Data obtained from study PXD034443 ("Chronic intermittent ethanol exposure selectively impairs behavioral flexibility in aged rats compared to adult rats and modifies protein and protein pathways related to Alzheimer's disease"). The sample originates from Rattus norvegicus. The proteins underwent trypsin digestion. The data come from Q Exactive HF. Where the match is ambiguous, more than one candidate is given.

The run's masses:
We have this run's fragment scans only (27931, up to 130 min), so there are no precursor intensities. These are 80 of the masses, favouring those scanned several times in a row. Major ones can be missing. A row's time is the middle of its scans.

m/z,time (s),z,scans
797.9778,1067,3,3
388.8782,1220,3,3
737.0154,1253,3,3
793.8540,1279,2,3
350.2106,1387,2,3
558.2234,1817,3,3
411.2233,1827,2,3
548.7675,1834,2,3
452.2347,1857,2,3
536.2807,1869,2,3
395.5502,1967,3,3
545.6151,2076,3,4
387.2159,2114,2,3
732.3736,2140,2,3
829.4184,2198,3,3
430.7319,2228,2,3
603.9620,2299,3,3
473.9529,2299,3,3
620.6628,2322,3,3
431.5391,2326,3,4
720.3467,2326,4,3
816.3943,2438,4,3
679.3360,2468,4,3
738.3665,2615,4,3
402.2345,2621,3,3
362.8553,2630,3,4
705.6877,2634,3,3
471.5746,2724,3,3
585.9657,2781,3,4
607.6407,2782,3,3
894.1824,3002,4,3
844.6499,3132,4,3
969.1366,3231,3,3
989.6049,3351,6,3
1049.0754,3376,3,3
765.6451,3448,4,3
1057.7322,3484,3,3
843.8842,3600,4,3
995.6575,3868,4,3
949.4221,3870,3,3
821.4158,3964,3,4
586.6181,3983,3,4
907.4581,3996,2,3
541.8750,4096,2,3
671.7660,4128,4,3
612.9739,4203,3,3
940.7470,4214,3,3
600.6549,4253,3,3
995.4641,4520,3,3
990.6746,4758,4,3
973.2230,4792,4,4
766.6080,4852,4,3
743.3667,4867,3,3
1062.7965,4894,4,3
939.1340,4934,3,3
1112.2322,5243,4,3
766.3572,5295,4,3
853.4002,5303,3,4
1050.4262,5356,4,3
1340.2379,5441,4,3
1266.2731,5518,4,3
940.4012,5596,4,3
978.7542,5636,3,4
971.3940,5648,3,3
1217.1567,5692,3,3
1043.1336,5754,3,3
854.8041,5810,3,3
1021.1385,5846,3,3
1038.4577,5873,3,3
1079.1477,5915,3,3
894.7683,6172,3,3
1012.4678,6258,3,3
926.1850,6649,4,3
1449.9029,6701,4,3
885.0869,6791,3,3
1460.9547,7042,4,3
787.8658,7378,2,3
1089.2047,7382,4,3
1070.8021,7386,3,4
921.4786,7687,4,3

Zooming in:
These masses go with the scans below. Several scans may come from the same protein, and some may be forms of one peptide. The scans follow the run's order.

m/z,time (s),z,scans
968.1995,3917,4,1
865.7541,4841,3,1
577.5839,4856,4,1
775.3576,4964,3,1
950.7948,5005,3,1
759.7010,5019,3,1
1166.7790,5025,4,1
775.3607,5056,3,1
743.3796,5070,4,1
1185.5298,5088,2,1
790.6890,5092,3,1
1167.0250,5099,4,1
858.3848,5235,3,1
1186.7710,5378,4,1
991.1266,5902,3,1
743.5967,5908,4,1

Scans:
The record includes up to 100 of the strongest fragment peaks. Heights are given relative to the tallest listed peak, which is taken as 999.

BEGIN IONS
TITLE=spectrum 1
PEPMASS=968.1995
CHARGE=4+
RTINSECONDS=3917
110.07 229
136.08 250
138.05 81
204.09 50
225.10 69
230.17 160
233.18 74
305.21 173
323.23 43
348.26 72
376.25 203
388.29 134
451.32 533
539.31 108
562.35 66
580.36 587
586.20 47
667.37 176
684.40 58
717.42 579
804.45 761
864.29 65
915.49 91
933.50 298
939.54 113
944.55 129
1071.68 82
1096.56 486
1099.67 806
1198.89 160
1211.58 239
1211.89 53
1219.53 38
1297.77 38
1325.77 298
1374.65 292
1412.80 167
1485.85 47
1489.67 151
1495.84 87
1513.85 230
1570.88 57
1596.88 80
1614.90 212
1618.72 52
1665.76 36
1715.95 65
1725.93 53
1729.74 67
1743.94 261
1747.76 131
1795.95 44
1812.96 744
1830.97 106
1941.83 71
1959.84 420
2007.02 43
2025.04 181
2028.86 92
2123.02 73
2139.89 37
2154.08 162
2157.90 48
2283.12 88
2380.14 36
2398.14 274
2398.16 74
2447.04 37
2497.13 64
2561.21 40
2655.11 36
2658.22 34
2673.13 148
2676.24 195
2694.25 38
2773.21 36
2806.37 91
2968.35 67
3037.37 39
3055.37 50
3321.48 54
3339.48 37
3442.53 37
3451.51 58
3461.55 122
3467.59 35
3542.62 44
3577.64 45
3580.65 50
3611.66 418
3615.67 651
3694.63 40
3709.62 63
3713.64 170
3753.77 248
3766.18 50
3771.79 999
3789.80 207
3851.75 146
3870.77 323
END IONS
Peak identities: 451.32: y1 +K(+304.21) | 580.36: y2 +E | 717.42: y3 +H | 804.45: y4 +S | 933.50: y5 +E | 1096.56: y6 +Y | 1211.58: y7 +D | 1374.65: y8 +Y | 1489.67: y9 +D | 1618.72: y10 +E | 1747.76: y11 +E | 1959.84: y13 +PD | 376.25: b1 +(+304.21)-A | 539.31: b2 +Y | 667.37: b3 +Q | 1099.67: b4 +K(+304.21) | 1325.77: b6 +PE | 1412.80: b7 +S | 1513.85: b8 +T | 1614.90: b9 +T | 1743.94: b10 +E | 2123.02: b13 +S(+79.97)PD | 562.35: y2-H2O | 915.49: y5-H2O | 1729.74: y11-H2O | 1941.83: y13-H2O | 2028.86: y14-H3PO4 | 2157.90: y15-H3PO4 | 2447.04: y18-H3PO4 | 2673.13: y20-H3PO4 | 1495.84: b8-H2O | 1596.88: b9-H2O | 1725.93: b10-H2O | 1812.96: b11-H3PO4 | 2025.04: b13-H3PO4 | 2154.08: b14-H3PO4 | 2283.12: b15-H3PO4 | 2398.16: b16-H3PO4 | 2561.21: b17-H3PO4 | 2676.24: b18-H3PO4 | 2968.35: b20-H3PO4 | 3055.37: b21-H3PO4 | 3321.48: b23-H3PO4 | 348.26: a1 | 1071.68: a4 | 1297.77: a6 | 1485.85: a8 | 1715.95: a10 | 225.10: SH internal | 586.20: PDEED internal | 110.07: immonium H | 136.08: immonium Y | 305.21: cleaved tag
ID: (+304.21)-AYQK(+304.21)PESTTES(+79.97)PDEEDYDYESHEK(+304.21) (99%)

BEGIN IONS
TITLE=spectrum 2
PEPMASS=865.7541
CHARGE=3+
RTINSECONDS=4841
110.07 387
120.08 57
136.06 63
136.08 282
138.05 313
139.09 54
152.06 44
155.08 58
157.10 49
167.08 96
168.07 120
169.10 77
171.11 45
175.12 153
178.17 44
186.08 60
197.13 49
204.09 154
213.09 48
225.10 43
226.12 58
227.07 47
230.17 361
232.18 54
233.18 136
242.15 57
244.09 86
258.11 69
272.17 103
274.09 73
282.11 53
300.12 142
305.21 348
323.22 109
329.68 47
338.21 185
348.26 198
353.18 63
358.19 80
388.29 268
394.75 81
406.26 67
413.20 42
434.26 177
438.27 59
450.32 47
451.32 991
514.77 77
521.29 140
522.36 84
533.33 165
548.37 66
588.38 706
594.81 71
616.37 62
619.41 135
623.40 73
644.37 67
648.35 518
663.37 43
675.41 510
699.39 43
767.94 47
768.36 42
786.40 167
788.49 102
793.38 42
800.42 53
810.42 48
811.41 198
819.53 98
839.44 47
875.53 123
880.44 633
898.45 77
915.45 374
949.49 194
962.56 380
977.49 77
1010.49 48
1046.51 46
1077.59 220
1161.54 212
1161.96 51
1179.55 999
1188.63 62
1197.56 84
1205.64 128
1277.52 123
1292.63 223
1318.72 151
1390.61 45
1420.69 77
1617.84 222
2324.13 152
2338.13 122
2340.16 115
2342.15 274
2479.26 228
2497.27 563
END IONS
Peak identities: 451.32: y1 +K(+304.21) | 588.38: y2 +H | 675.41: y3 +S | 338.21: y3²⁺ | 788.49: y4 +L | 394.75: y4²⁺ | 875.53: y5 +S | 438.27: y5²⁺ | 962.56: y6 +S | 1077.59: y7 +D | 1205.64: y8 +Q | 1318.72: y9 +I | 434.26: b1 +(+304.21)-E | 533.33: b2 +V | 648.35: b3 +D | 811.41: b4 +Y | 898.45: b5 +S | 1277.52: b8 +PS(+79.97)D | 1390.61: b9 +I | 1188.63: y8-NH3 | 594.81: y8-NH3²⁺ | 800.42: y12-H3PO4²⁺ | 880.44: b5-H2O | 977.49: b6-H2O | 1179.55: b8-H3PO4 | 1292.63: b9-H3PO4 | 1420.69: b10-H3PO4 | 406.26: a1 | 225.10: SH internal | 242.15: IQ internal | 244.09: QD internal | 110.07: immonium H | 136.08: immonium Y | 305.21: cleaved tag
ID: (+304.21)-EVDYSPS(+79.97)DIQDSSLSHK(+304.21) (60%); (+304.21)-EVDYS(+79.97)PSDIQDSSLSHK(+304.21) (40%)

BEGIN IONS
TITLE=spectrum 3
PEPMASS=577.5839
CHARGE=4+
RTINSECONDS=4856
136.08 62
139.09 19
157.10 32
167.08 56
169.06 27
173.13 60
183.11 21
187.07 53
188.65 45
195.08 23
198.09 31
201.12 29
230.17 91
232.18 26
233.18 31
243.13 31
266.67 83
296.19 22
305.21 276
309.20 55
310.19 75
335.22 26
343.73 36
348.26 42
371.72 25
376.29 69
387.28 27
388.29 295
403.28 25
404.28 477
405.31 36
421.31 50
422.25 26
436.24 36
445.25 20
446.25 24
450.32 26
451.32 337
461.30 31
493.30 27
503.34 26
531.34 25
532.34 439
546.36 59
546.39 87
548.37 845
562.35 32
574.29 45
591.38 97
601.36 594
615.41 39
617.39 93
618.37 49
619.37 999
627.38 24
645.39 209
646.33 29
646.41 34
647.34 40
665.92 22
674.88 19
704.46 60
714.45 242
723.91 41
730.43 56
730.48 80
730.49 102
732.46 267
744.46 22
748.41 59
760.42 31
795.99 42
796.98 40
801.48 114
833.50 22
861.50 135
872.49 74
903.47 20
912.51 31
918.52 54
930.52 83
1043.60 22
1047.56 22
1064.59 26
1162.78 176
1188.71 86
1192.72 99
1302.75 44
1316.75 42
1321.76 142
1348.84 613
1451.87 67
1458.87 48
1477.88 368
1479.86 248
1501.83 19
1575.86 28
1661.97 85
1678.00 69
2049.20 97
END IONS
Peak identities: 451.32: y1 +K(+304.21) | 548.37: y2 +P | 723.91: y7²⁺ | 1575.86: y8 +E | 404.28: b1 +(+304.21)-V | 532.34: b2 +Q | 619.37: b3 +S | 732.46: b4 +L | 861.50: b5 +E | 918.52: b6 +G | 1047.56: b7 +E | 1479.86: b8 +K(+304.21) | 796.98: b9²⁺ +L | 617.39: y3-H3PO4 | 309.20: y3-H3PO4²⁺ | 730.48: y4-H3PO4 | 1162.78: y5-H3PO4 | 646.41: y6-H3PO4²⁺ | 1348.84: y7-H3PO4 | 1477.88: y8-H3PO4 | 795.99: y9-H3PO4²⁺ | 1678.00: y10-H3PO4 | 601.36: b3-H2O | 714.45: b4-H2O | 1661.97: b10-H3PO4 | 376.29: a1 | 591.38: a3 | 704.46: a4 | 833.50: a5 | 1451.87: a8 | 169.06: EG-H2O internal | 173.13: SL-CO internal | 183.11: SL-H2O internal | 187.07: EG internal | 201.12: SL internal | 243.13: LE internal | 546.39: K(+304.21)L internal | 562.35: EK(+304.21) internal | 305.21: cleaved tag
ID: (+304.21)-VQSLEGEK(+304.21)LS(+79.97)PK(+304.21) (99%)

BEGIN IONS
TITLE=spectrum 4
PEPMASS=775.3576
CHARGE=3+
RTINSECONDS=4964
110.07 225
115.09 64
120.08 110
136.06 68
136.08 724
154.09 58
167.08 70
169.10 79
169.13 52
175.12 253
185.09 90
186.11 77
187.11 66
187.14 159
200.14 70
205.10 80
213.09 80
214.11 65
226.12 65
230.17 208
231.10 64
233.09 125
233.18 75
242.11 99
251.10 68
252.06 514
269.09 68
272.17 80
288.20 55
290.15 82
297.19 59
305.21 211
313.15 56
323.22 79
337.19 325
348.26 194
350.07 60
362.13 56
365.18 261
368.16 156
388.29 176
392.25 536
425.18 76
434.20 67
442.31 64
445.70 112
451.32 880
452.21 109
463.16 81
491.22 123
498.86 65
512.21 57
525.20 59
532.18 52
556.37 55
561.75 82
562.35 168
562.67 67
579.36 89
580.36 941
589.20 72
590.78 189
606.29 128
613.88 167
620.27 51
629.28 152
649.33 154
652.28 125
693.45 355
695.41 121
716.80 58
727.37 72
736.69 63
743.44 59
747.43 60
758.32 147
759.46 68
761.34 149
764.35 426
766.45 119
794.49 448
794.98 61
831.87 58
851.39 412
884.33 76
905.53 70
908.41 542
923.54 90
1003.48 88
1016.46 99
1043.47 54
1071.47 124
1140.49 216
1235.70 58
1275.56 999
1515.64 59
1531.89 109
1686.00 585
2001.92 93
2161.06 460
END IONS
Peak identities: 451.32: y1 +K(+304.21) | 580.36: y2 +E | 693.45: y3 +I | 794.49: y4 +T | 923.54: y5 +E | 392.25: b1 +(+304.21)-S | 649.33: b3 +PC(+57.02) | 764.35: b4 +D | 851.39: b5 +S | 908.41: b6 +G | 1071.47: b7 +Y | 562.35: y2-H2O | 905.53: y5-H2O | 1140.49: b8-H3PO4 | 1043.47: a7 | 136.08: immonium Y | 305.21: cleaved tag
ID: (+304.21)-SPC(+57.02)DSGYS(+79.97)YETIEK(+304.21) (99%)

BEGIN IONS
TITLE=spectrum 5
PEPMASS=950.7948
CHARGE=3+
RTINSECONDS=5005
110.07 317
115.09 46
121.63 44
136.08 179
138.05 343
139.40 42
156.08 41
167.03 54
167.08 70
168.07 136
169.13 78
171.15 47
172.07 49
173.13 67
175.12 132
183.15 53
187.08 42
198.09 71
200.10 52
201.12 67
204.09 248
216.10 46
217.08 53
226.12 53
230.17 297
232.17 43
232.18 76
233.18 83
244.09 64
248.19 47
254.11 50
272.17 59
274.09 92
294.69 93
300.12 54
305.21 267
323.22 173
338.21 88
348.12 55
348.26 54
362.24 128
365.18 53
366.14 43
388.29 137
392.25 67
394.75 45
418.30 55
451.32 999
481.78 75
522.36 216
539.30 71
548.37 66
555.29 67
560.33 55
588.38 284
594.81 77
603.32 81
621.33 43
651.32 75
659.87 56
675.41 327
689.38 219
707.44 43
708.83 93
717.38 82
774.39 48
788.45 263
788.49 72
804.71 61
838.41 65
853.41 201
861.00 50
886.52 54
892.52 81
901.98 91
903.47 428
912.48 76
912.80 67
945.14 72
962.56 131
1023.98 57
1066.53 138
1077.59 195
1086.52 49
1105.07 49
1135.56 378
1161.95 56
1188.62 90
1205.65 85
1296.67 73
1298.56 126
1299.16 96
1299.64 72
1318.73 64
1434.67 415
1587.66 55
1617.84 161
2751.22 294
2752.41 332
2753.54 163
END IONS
Peak identities: 451.32: y1 +K(+304.21) | 588.38: y2 +H | 294.69: y2²⁺ | 675.41: y3 +S | 338.21: y3²⁺ | 788.49: y4 +L | 394.75: y4²⁺ | 962.56: y6 +SS | 481.78: y6²⁺ | 1077.59: y7 +D | 539.30: y7²⁺ | 1205.65: y8 +Q | 1318.73: y9 +I | 659.87: y9²⁺ | 717.38: y10²⁺ +D | 1617.84: y12 +PS | 362.24: b1 +(+304.21)-G | 560.33: b3 +PT | 689.38: b4 +E | 788.45: b5 +V | 903.47: b6 +D | 1066.53: b7 +Y | 1188.62: y8-NH3 | 594.81: y8-NH3²⁺ | 1135.56: b8-H3PO4 | 1434.67: b11-H3PO4 | 173.13: SL-CO internal | 201.12: SL internal | 216.10: QD-CO internal | 244.09: QD internal | 300.12: PSD internal | 110.07: immonium H | 136.08: immonium Y | 305.21: cleaved tag
ID: (+304.21)-GPTEVDYS(+79.97)PSDIQDSSLSHK(+304.21) (98%)

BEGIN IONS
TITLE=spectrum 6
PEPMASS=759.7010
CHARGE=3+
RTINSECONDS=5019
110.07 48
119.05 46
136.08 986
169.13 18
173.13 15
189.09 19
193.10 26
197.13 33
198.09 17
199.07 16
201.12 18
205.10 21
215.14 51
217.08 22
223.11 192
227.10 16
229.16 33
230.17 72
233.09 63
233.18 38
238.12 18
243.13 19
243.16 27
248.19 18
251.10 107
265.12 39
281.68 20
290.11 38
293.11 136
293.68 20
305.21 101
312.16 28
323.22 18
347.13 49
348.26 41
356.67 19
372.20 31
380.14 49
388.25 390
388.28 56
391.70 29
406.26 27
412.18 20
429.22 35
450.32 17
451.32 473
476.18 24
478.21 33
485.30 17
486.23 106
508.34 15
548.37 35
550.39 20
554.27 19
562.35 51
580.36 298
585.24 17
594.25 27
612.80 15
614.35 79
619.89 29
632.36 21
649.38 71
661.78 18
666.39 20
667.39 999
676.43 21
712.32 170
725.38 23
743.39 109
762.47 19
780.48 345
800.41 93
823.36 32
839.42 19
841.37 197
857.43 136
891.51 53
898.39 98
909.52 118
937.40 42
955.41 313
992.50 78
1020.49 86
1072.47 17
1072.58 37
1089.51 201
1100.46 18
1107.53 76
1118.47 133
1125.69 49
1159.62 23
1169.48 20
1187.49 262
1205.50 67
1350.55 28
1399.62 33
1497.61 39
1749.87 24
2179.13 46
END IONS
Peak identities: 451.32: y1 +K(+304.21) | 580.36: y2 +E | 667.39: y3 +S | 780.48: y4 +I | 909.52: y5 +E | 1072.58: y6 +Y | 1159.62: y7 +S | 486.23: b1 +(+304.21)-T(+79.97) | 712.32: b3 +PE | 841.37: b4 +E | 898.39: b5 +G | 955.41: b6 +G | 1118.47: b7 +Y | 1205.50: b8 +S | 1497.61: b10 +YE | 562.35: y2-H2O | 281.68: y2-H2O²⁺ | 649.38: y3-H2O | 762.47: y4-H2O | 891.51: y5-H2O | 485.30: b2-H3PO4 | 614.35: b3-H3PO4 | 743.39: b4-H3PO4 | 823.36: b4-H2O | 800.41: b5-H3PO4 | 857.43: b6-H3PO4 | 937.40: b6-H2O | 1020.49: b7-H3PO4 | 1100.46: b7-H2O | 1107.53: b8-H3PO4 | 1187.49: b8-H2O | 1350.55: b9-H2O | 1399.62: b10-H3PO4 | 173.13: IS-CO internal | 189.09: SE-CO internal | 199.07: SE-H2O internal | 201.12: IS internal | 215.14: EI-CO internal | 217.08: SE internal | 223.11: YS-CO internal | 227.10: PE internal | 233.09: YS-H2O internal | 243.13: EI internal | 251.10: YS internal | 265.12: YE-CO internal | 293.11: YE internal | 380.14: SYE internal | 136.08: immonium Y | 305.21: cleaved tag
ID: (+304.21)-T(+79.97)PEEGGYSYEISEK(+304.21) (99%)

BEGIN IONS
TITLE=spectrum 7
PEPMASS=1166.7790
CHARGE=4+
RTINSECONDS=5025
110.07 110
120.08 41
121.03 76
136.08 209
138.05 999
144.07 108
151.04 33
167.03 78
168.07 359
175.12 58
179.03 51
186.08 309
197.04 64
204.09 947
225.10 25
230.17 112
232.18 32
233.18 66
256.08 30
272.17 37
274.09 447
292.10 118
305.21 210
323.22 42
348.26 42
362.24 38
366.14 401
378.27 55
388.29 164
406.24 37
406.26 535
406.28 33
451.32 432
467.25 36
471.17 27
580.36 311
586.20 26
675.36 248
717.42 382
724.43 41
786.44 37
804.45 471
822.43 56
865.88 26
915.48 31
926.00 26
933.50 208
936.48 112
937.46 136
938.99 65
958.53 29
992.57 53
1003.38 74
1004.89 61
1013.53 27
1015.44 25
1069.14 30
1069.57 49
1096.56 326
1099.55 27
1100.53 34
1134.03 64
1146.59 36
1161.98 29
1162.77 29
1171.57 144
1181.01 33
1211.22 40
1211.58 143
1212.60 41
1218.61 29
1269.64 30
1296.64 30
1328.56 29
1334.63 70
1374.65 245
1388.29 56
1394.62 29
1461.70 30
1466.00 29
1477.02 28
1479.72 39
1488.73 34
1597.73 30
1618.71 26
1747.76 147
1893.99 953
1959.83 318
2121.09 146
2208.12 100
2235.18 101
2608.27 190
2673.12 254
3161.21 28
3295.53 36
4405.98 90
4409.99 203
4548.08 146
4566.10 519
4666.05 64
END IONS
Relative to scan 1, this peptide measures about 794.32 Da heavier. Shared peaks include that scan's y4, y5, y6, y7, y8, y10, y11 and y13. Moved by the same mass: that scan's b3 to 1461.70 (b10 here), b4 to 1893.99 (b11 here).
Peak identities: 451.32: y1 +K(+304.21) | 580.36: y2 +E | 717.42: y3 +H | 804.45: y4 +S | 933.50: y5 +E | 467.25: y5²⁺ | 1096.56: y6 +Y | 1211.58: y7 +D | 1374.65: y8 +Y | 1618.71: y10 +ED | 1747.76: y11 +E | 1959.83: y13 +PD | 406.26: b1 +(+304.21)-T | 675.36: b4 +PGD | 822.43: b5 +F | 936.48: b6 +N | 1099.55: b7 +Y | 1461.70: b10 +AYQ | 1893.99: b11 +K(+304.21) | 1269.64: b17²⁺ | 786.44: y4-H2O | 915.48: y5-H2O | 2673.12: y20-H3PO4 | 938.99: b11-NH3²⁺ | 378.27: a1 | 225.10: SH internal | 471.17: PDEE internal | 586.20: PDEED internal | 724.43: YQK(+304.21) internal | 110.07: immonium H | 120.08: immonium F | 136.08: immonium Y | 305.21: cleaved tag
ID: (+304.21)-TPGDFNYAYQK(+304.21)PESTTES(+79.97)PDEEDYDYESHEK(+304.21) (85%); (+304.21)-TPGDFNYAYQK(+304.21)PES(+79.97)TTESPDEEDYDYESHEK(+304.21) (5%)

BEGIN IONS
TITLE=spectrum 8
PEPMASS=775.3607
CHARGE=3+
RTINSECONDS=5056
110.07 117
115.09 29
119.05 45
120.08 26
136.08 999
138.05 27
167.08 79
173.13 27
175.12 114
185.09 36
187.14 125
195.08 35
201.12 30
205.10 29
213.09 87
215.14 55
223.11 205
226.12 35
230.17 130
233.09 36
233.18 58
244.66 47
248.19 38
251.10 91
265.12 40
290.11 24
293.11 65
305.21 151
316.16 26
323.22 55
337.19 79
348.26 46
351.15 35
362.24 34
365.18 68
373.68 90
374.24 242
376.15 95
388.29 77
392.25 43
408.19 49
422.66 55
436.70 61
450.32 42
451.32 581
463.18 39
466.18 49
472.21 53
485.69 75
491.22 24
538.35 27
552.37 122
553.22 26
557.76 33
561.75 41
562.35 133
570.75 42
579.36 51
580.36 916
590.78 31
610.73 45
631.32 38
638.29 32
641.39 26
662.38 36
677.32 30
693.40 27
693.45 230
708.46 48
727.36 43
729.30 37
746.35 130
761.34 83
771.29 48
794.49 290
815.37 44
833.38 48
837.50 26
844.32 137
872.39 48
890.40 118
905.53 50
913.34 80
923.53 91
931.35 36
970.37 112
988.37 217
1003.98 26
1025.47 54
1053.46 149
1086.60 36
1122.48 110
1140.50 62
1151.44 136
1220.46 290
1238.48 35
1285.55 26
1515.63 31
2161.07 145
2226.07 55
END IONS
Same precursor as scan 4, but 2 min later. A modification may sit on another residue here, which would move the fragments between the two sites. Shared peaks include that scan's y1, y2, y3, y4 and y5.
Peak identities: 451.32: y1 +K(+304.21) | 580.36: y2 +E | 693.45: y3 +I | 794.49: y4 +T | 923.53: y5 +E | 1086.60: y6 +Y | 472.21: b1 +(+304.21)-S(+79.97) | 729.30: b3 +PC(+57.02) | 844.32: b4 +D | 931.35: b5 +S | 988.37: b6 +G | 1151.44: b7 +Y | 1238.48: b8 +S | 562.35: y2-H2O | 905.53: y5-H2O | 631.32: b3-H3PO4 | 746.35: b4-H3PO4 | 833.38: b5-H3PO4 | 913.34: b5-H2O | 890.40: b6-H3PO4 | 970.37: b6-H2O | 1053.46: b7-H3PO4 | 1140.50: b8-H3PO4 | 1220.46: b8-H2O | 187.14: TI-CO internal | 215.14: TI internal | 223.11: YS-CO internal | 233.09: YS-H2O internal | 251.10: YS internal | 265.12: YE-CO internal | 293.11: YE internal | 136.08: immonium Y | 305.21: cleaved tag
ID: (+304.21)-S(+79.97)PC(+57.02)DSGYSYETIEK(+304.21) (99%)

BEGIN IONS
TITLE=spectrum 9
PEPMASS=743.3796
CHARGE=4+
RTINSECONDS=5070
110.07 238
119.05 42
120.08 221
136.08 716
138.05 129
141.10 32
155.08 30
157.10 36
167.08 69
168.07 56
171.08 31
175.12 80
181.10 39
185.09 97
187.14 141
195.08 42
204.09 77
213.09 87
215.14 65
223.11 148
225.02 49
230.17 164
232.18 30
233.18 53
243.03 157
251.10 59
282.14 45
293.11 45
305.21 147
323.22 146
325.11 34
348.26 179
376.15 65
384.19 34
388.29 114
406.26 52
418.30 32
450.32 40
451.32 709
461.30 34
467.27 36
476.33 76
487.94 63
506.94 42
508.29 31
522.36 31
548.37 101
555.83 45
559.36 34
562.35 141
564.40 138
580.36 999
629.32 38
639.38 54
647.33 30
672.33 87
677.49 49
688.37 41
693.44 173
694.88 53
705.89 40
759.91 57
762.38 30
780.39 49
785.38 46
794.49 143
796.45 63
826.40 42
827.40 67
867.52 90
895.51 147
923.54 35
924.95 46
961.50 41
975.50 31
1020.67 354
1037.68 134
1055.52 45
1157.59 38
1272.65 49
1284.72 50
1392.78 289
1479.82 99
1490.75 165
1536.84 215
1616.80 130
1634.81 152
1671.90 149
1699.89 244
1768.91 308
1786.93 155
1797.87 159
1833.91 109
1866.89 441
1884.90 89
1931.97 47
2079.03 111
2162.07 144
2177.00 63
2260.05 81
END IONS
Compared with scan 8, this peptide measures about 646.43 Da heavier. Recurring here: scan 8's y1, y2, y3, y4 and y5. Moved by the same mass: scan 8's b4 to 1490.75 (b7 here), b6 to 1634.81 (b9 here), b7 to 1797.87 (b10 here), b8 to 1884.90 (b11 here).
Peak identities: 451.32: y1 +K(+304.21) | 580.36: y2 +E | 693.44: y3 +I | 794.49: y4 +T | 923.54: y5 +E | 406.26: b1 +(+304.21)-T | 476.33: b3²⁺ +IK(+304.21) | 688.37: b6²⁺ +S(+79.97)PC(+57.02) | 1490.75: b7 +D | 1634.81: b9 +SG | 1797.87: b10 +Y | 1884.90: b11 +S | 2177.00: b13 +YE | 562.35: y2-H2O | 1020.67: b4-H3PO4 | 559.36: b5-H3PO4²⁺ | 639.38: b6-H3PO4²⁺ | 1392.78: b7-H3PO4 | 1479.82: b8-H3PO4 | 780.39: b8-H2O²⁺ | 1536.84: b9-H3PO4 | 1616.80: b9-H2O | 1699.89: b10-H3PO4 | 1786.93: b11-H3PO4 | 1866.89: b11-H2O | 975.50: b12-H3PO4²⁺ | 2079.03: b13-H3PO4 | 2260.05: b14-H2O | 187.14: TI-CO internal | 215.14: TI internal | 223.11: YS-CO internal | 251.10: YS internal | 293.11: YE internal | 136.08: immonium Y | 305.21: cleaved tag
ID: (+304.21)-TIK(+304.21)S(+79.97)PC(+57.02)DSGYSYETIEK(+304.21) (99%)

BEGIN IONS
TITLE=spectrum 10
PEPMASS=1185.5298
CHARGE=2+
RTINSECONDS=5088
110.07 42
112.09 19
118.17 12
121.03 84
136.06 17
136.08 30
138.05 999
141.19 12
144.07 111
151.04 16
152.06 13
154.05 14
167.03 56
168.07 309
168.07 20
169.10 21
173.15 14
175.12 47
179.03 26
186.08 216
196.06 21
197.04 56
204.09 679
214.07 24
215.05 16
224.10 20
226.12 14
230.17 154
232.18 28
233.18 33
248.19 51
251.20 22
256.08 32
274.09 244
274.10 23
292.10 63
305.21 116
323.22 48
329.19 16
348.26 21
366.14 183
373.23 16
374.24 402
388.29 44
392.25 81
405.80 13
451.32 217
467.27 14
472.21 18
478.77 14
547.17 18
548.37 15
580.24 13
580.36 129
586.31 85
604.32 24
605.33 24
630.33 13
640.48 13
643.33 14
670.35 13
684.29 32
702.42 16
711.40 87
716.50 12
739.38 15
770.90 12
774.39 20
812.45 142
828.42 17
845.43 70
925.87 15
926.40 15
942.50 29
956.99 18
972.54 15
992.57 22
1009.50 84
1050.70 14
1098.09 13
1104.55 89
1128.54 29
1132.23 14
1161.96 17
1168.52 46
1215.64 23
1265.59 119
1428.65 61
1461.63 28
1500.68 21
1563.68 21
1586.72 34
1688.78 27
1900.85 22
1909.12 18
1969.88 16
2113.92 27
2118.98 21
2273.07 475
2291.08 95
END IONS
Peak identities: 451.32: y1 +K(+304.21) | 580.36: y2 +E | 711.40: y3 +M | 812.45: y4 +T | 1104.55: y6 +YE | 472.21: b1 +(+304.21)-S(+79.97) | 684.29: b3 +PD | 586.31: b3-H3PO4 | 774.39: b5-H3PO4 | 845.43: b6-H3PO4 | 1168.52: b8-H3PO4 | 136.08: immonium Y | 305.21: cleaved tag
ID: (+304.21)-S(+79.97)PDTSAYC(+57.02)YETMEK(+304.21) (85%); something else (15%)

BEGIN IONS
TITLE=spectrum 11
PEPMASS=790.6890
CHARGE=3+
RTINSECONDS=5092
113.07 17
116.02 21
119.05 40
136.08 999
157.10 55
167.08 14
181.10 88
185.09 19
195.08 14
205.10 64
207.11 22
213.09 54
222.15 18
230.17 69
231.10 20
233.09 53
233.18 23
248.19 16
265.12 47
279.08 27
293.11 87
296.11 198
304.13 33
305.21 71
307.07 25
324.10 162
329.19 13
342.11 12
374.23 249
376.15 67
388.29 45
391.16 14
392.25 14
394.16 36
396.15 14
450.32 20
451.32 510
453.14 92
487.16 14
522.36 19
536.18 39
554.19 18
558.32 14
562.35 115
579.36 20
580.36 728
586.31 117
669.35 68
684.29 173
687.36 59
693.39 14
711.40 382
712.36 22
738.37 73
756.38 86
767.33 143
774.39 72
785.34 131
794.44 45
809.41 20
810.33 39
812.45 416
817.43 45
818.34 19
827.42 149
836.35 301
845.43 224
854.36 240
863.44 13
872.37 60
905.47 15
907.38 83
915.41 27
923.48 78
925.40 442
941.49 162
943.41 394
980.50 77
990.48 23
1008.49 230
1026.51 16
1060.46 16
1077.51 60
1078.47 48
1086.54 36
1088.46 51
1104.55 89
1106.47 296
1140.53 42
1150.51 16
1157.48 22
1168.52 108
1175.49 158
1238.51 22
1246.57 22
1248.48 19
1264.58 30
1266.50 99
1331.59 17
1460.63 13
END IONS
Same neutral mass as scan 10, at another charge and at about the same time. Shared peaks include that scan's b3, y1, y2, y3, y4 and y6.
Peak identities: 451.32: y1 +K(+304.21) | 580.36: y2 +E | 711.40: y3 +M | 812.45: y4 +T | 941.49: y5 +E | 1104.55: y6 +Y | 1264.58: y7 +C(+57.02) | 684.29: b3 +(+304.21)-S(+79.97)PD | 785.34: b4 +T | 872.37: b5 +S | 943.41: b6 +A | 1106.47: b7 +Y | 1266.50: b8 +C(+57.02) | 562.35: y2-H2O | 693.39: y3-H2O | 794.44: y4-H2O | 923.48: y5-H2O | 1086.54: y6-H2O | 1246.57: y7-H2O | 586.31: b3-H3PO4 | 687.36: b4-H3PO4 | 767.33: b4-H2O | 774.39: b5-H3PO4 | 854.36: b5-H2O | 845.43: b6-H3PO4 | 925.40: b6-H2O | 1008.49: b7-H3PO4 | 1088.46: b7-H2O | 1168.52: b8-H3PO4 | 1331.59: b9-H3PO4 | 1460.63: b10-H3PO4 | 915.41: a6 | 1078.47: a7 | 1238.51: a8 | 185.09: PD-CO internal | 213.09: PD internal | 231.10: ET internal | 265.12: YE-CO internal | 293.11: YE internal | 296.11: YC(+57.02)-CO internal | 324.10: YC(+57.02) internal | 376.15: YET-H2O internal | 394.16: YET internal | 453.14: C(+57.02)YE internal | 487.16: YC(+57.02)Y internal | 554.19: C(+57.02)YET internal | 136.08: immonium Y | 305.21: cleaved tag
ID: (+304.21)-S(+79.97)PDTSAYC(+57.02)YETMEK(+304.21) (99%)

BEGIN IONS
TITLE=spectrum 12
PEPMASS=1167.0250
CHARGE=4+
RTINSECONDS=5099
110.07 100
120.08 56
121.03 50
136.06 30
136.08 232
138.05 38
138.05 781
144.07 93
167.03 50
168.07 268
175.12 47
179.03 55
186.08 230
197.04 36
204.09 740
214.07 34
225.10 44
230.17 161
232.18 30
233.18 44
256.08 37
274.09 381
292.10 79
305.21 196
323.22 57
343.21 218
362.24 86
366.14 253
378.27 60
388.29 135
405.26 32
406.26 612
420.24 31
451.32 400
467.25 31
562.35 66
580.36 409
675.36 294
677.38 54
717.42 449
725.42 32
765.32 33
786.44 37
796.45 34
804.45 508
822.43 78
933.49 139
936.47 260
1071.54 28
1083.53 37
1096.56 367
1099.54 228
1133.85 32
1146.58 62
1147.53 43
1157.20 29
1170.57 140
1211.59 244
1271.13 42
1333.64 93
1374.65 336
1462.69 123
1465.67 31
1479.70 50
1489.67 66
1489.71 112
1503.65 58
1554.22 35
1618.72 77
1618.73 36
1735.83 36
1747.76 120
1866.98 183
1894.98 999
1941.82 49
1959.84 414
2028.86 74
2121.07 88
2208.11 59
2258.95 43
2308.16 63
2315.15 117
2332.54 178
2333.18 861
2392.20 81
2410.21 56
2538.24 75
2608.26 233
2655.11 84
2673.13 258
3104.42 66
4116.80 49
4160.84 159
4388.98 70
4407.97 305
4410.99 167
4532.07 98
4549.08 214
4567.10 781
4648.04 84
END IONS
Compared with scan 7, this peptide measures about 0.98 Da heavier. The peaks in common include that scan's y5, y5²⁺, y6, y7, y8, y10, y11 and y13. Shifted by that mass: that scan's b10 to 1462.69, b11 to 1894.98.
Peak identities: 451.32: y1 +K(+304.21) | 580.36: y2 +E | 717.42: y3 +H | 804.45: y4 +S | 933.49: y5 +E | 467.25: y5²⁺ | 1096.56: y6 +Y | 1211.59: y7 +D | 1374.65: y8 +Y | 1489.67: y9 +D | 1618.72: y10 +E | 1747.76: y11 +E | 1959.84: y13 +PD | 406.26: b1 +(+304.21)-T | 675.36: b4 +PGD | 822.43: b5 +F | 936.47: b6 +N | 1099.54: b7 +Y | 1170.57: b8 +A | 1333.64: b9 +Y | 1462.69: b10 +Q(+0.98) | 1894.98: b11 +K(+304.21) | 2121.07: b13 +PE | 2208.11: b14 +S | 2410.21: b16 +TT | 562.35: y2-H2O | 786.44: y4-H2O | 1941.82: y13-H2O | 2028.86: y14-H3PO4 | 2258.95: y16-H3PO4 | 2673.13: y20-H3PO4 | 2392.20: b16-H2O | 2608.26: b18-H3PO4 | 4116.80: b30-H3PO4 | 378.27: a1 | 1071.54: a7 | 1866.98: a11 | 225.10: SH internal | 725.42: YQ(+0.98)K(+304.21) internal | 796.45: AYQ(+0.98)K(+304.21) internal | 110.07: immonium H | 120.08: immonium F | 136.08: immonium Y | 305.21: cleaved tag
ID: (+304.21)-TPGDFNYAYQ(+0.98)K(+304.21)PESTTES(+79.97)PDEEDYDYESHEK(+304.21) (90%)

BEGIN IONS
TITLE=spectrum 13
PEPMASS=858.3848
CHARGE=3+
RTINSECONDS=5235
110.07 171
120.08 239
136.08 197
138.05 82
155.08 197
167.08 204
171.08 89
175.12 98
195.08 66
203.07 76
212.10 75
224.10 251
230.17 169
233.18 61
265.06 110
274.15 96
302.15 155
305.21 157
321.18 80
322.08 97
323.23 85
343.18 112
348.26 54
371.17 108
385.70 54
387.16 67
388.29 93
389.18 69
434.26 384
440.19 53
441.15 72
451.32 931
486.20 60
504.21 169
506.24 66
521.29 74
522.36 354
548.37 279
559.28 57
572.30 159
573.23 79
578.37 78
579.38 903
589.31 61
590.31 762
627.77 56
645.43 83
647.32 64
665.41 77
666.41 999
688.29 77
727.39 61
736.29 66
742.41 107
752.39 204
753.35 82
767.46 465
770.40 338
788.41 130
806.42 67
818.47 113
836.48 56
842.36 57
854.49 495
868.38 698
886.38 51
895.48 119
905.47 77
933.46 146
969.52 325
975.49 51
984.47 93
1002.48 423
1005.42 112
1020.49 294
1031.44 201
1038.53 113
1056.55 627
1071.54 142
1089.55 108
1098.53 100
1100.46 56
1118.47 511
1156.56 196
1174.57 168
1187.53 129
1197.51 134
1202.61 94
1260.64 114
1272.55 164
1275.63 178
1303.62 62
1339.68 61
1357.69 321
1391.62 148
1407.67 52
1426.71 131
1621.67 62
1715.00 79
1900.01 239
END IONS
Peak identities: 451.32: y1 +K(+304.21) | 522.36: y2 +A | 579.38: y3 +G | 666.41: y4 +S | 767.46: y5 +T | 854.49: y6 +S | 969.52: y7 +D | 1056.55: y8 +S | 1260.64: y10 +GF | 1357.69: y11 +P | 434.26: b1 +(+304.21)-E | 521.29: b2 +S | 688.29: b3 +S(+79.97) | 886.38: b5 +PT | 836.48: y6-H2O | 1038.53: y8-H2O | 1339.68: y11-H2O | 1426.71: y12-H3PO4 | 590.31: b3-H3PO4 | 788.41: b5-H3PO4 | 868.38: b5-H2O | 1031.44: b6-H2O | 1118.47: b7-H3PO4 | 1272.55: b9-H3PO4 | 1621.67: b12-H3PO4 | 155.08: PG internal | 203.07: SD internal | 265.06: S(+79.97)P internal | 302.15: PGF internal | 322.08: S(+79.97)PG internal | 389.18: PGFS internal | 504.21: PGFSD internal | 120.08: immonium F | 136.08: immonium Y | 305.21: cleaved tag
ID: (+304.21)-ESS(+79.97)PTYS(+79.97)PGFSDSTSGAK(+304.21) (95%)

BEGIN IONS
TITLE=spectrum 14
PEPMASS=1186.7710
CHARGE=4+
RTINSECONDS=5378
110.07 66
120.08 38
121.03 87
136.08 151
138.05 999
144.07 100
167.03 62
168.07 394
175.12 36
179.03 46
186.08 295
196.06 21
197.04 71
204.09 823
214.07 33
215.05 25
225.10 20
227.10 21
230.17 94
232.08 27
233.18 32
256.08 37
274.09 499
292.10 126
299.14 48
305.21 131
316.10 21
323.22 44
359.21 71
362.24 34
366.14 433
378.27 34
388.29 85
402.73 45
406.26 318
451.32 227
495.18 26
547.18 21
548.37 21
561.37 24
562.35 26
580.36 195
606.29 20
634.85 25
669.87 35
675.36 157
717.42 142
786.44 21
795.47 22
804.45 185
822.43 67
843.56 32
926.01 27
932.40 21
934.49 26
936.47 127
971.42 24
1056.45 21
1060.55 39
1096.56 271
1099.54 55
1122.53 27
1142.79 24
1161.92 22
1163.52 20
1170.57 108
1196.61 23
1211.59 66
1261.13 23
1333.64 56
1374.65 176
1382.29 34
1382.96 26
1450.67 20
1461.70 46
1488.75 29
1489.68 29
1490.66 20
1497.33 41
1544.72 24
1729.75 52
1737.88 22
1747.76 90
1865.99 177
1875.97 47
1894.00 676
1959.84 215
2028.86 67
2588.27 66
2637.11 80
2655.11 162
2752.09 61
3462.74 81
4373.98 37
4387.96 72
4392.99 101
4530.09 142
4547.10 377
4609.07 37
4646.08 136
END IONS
Peak identities: 451.32: y1 +K(+304.21) | 580.36: y2 +E | 717.42: y3 +H | 359.21: y3²⁺ | 804.45: y4 +S | 402.73: y4²⁺ | 1096.56: y6 +YE | 1211.59: y7 +D | 606.29: y7²⁺ | 1374.65: y8 +Y | 1489.68: y9 +D | 1747.76: y11 +EE | 1959.84: y13 +PD | 406.26: b1 +(+304.21)-T | 675.36: b4 +PGD | 822.43: b5 +F | 936.47: b6 +N | 1099.54: b7 +Y | 1170.57: b8 +A | 1333.64: b9 +Y | 1461.70: b10 +Q | 1894.00: b11 +K(+304.21) | 1060.55: b13²⁺ +PE | 562.35: y2-H2O | 786.44: y4-H2O | 1729.75: y11-H2O | 971.42: y13-H2O²⁺ | 2028.86: y14-H3PO4 | 1875.97: b11-H2O | 378.27: a1 | 1865.99: a11 | 795.47: AYQK(+304.21) internal | 110.07: immonium H | 120.08: immonium F | 136.08: immonium Y | 305.21: cleaved tag
ID: (+304.21)-TPGDFNYAYQK(+304.21)PES(+79.97)TTES(+79.97)PDEEDYDYESHEK(+304.21) (45%); (+304.21)-TPGDFNYAYQK(+304.21)PEST(+79.97)TES(+79.97)PDEEDYDYESHEK(+304.21) (25%); (+304.21)-TPGDFNYAYQK(+304.21)PESTT(+79.97)ES(+79.97)PDEEDYDYESHEK(+304.21) (25%)

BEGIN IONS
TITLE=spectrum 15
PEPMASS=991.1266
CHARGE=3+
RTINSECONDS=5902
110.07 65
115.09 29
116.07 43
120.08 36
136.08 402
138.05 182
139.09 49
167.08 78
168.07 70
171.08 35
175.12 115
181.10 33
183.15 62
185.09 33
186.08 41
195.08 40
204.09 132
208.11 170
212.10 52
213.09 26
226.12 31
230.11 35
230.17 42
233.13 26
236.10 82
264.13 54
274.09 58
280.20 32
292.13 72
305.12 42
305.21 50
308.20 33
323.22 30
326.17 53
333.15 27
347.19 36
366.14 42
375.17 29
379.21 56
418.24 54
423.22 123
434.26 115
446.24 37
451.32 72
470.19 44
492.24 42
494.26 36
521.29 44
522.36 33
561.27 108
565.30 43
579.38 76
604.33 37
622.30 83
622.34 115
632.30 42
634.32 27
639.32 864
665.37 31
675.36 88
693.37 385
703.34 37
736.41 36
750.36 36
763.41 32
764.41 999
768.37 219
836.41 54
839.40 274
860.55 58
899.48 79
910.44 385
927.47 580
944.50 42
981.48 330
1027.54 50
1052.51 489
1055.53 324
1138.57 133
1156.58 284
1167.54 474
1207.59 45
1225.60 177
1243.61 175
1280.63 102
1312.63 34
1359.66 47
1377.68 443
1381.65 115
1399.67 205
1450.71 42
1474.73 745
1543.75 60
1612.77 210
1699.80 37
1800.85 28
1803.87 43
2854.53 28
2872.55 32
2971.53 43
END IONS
Peak identities: 175.12: y1 +R | 379.21: y3 +GF | 639.32: y5 +PY | 768.37: y6 +E | 839.40: y7 +A | 910.44: y8 +A | 981.48: y9 +A | 1052.51: y10 +A | 1167.54: y11 +D | 1280.63: y12 +I | 1377.68: y13 +P | 1474.73: y14 +P | 434.26: b1 +(+304.21)-E | 521.29: b2 +S | 622.34: b3 +T | 693.37: b4 +A | 764.41: b5 +A | 927.47: b6 +Y | 1055.53: b7 +Q | 1156.58: b8 +T | 1243.61: b9 +S | 622.30: y5-NH3 | 750.36: y6-H2O | 632.30: y12-NH3²⁺ | 1359.66: y13-H2O | 1543.75: y15-H3PO4 | 604.33: b3-H2O | 675.36: b4-H2O | 1138.57: b8-H2O | 1225.60: b9-H2O | 1312.63: b10-H2O | 1399.67: b11-H3PO4 | 665.37: a4 | 736.41: a5 | 899.48: a6 | 1027.54: a7 | 212.10: QT-H2O internal | 230.11: QT internal | 264.13: YQ-CO internal | 292.13: YQ internal | 308.20: PPI internal | 326.17: PID internal | 423.22: PPID internal | 494.26: PPIDA internal | 565.30: PPIDAA internal | 120.08: immonium F | 136.08: immonium Y | 305.21: cleaved tag
ID: (+304.21)-ESTAAYQTSSS(+79.97)PPIDAAAAEPYGFR (95%)

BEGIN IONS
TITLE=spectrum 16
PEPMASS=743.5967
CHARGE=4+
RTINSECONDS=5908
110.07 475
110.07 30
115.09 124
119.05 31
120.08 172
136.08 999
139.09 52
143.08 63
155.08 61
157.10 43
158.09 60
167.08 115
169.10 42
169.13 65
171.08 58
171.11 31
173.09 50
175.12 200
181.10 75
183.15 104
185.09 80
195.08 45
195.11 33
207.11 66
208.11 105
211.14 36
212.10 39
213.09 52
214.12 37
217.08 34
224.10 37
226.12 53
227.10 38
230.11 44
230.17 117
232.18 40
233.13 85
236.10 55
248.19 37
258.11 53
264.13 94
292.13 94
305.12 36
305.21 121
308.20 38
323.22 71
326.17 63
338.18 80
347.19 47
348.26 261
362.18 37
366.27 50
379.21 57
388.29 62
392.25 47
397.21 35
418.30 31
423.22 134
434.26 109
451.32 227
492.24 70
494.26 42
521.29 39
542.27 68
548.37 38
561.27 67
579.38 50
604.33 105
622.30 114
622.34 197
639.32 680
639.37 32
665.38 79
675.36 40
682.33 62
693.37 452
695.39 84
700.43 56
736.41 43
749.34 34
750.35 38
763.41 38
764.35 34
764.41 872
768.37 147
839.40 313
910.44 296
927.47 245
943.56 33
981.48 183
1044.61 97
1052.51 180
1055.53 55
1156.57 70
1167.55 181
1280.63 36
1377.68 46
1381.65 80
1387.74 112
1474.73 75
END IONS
Same neutral mass as scan 15, at another charge and at about the same time. Shared peaks include scan 15's y7, y8, y9, y10, y11, y12, y13 and y14.
Peak identities: 175.12: y1 +R | 379.21: y3 +GF | 542.27: y4 +Y | 639.32: y5 +P | 768.37: y6 +E | 839.40: y7 +A | 910.44: y8 +A | 981.48: y9 +A | 1052.51: y10 +A | 1167.55: y11 +D | 1280.63: y12 +I | 1377.68: y13 +P | 1474.73: y14 +P | 434.26: b1 +(+304.21)-E | 521.29: b2 +S | 622.34: b3 +T | 693.37: b4 +A | 764.41: b5 +A | 927.47: b6 +Y | 1055.53: b7 +Q | 1156.57: b8 +T | 158.09: y1-NH3 | 362.18: y3-NH3 | 622.30: y5-NH3 | 750.35: y6-H2O | 604.33: b3-H2O | 675.36: b4-H2O | 665.38: a4 | 736.41: a5 | 115.09: AA-CO internal | 143.08: AA internal | 155.08: TA-H2O internal | 173.09: TA internal | 183.15: PI-CO internal | 195.11: PP internal | 211.14: PI internal | 212.10: QT-H2O internal | 214.12: AAA internal | 227.10: EP internal | 230.11: QT internal | 258.11: DAA internal | 264.13: YQ-CO internal | 292.13: YQ internal | 308.20: PPI internal | 326.17: PID internal | 397.21: PIDA internal | 423.22: PPID internal | 494.26: PPIDA internal | 120.08: immonium F | 136.08: immonium Y | 305.21: cleaved tag
ID: (+304.21)-ESTAAYQTSSS(+79.97)PPIDAAAAEPYGFR (60%); (+304.21)-ESTAAYQTS(+79.97)SSPPIDAAAAEPYGFR (20%); (+304.21)-ESTAAYQTSS(+79.97)SPPIDAAAAEPYGFR (15%)

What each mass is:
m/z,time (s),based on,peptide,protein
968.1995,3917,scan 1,(+304.21)-AYQK(+304.21)PESTTES(+79.97)PDEEDYDYESHEK(+304.21),Map1b
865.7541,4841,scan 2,(+304.21)-EVDYSPS(+79.97)DIQDSSLSHK(+304.21) (site uncertain),Map1b
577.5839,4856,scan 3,(+304.21)-VQSLEGEK(+304.21)LS(+79.97)PK(+304.21),Map1b
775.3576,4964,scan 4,(+304.21)-SPC(+57.02)DSGYS(+79.97)YETIEK(+304.21),Map1b
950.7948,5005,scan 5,(+304.21)-GPTEVDYS(+79.97)PSDIQDSSLSHK(+304.21),Map1b
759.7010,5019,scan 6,(+304.21)-T(+79.97)PEEGGYSYEISEK(+304.21),Map1b
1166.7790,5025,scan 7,(+304.21)-TPGDFNYAYQK(+304.21)PESTTES(+79.97)PDEEDYDYESHEK(+304.21) (site uncertain),Map1b
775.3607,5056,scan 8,(+304.21)-S(+79.97)PC(+57.02)DSGYSYETIEK(+304.21),Map1b
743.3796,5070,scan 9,(+304.21)-TIK(+304.21)S(+79.97)PC(+57.02)DSGYSYETIEK(+304.21),Map1b
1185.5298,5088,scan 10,(+304.21)-S(+79.97)PDTSAYC(+57.02)YETMEK(+304.21),Map1b
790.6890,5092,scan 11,(+304.21)-S(+79.97)PDTSAYC(+57.02)YETMEK(+304.21),Map1b
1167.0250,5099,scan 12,(+304.21)-TPGDFNYAYQ(+0.98)K(+304.21)PESTTES(+79.97)PDEEDYDYESHEK(+304.21),Map1b
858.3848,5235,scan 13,(+304.21)-ESS(+79.97)PTYS(+79.97)PGFSDSTSGAK(+304.21),Map1b
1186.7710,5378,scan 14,(+304.21)-TPGDFNYAYQK(+304.21)PES(+79.97)TTES(+79.97)PDEEDYDYESHEK(+304.21) (site uncertain),Map1b
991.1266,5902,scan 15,(+304.21)-ESTAAYQTSSS(+79.97)PPIDAAAAEPYGFR,Map1b
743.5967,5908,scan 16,(+304.21)-ESTAAYQTSSS(+79.97)PPIDAAAAEPYGFR (site uncertain),Map1b

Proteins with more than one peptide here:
- Scans 1, 2, 3, 4, 5, 6, 7, 8, 9, 10, 11, 12, 13, 14, 15 and 16: 11 peptides of Microtubule-associated protein 1B (Map1b, P15205). These scans cover residues 1676-1695, 1763-1774, 1784-1826, 1857-1887, 1905-1921, 1942-1955 and 2027-2040 of its 2461 residues.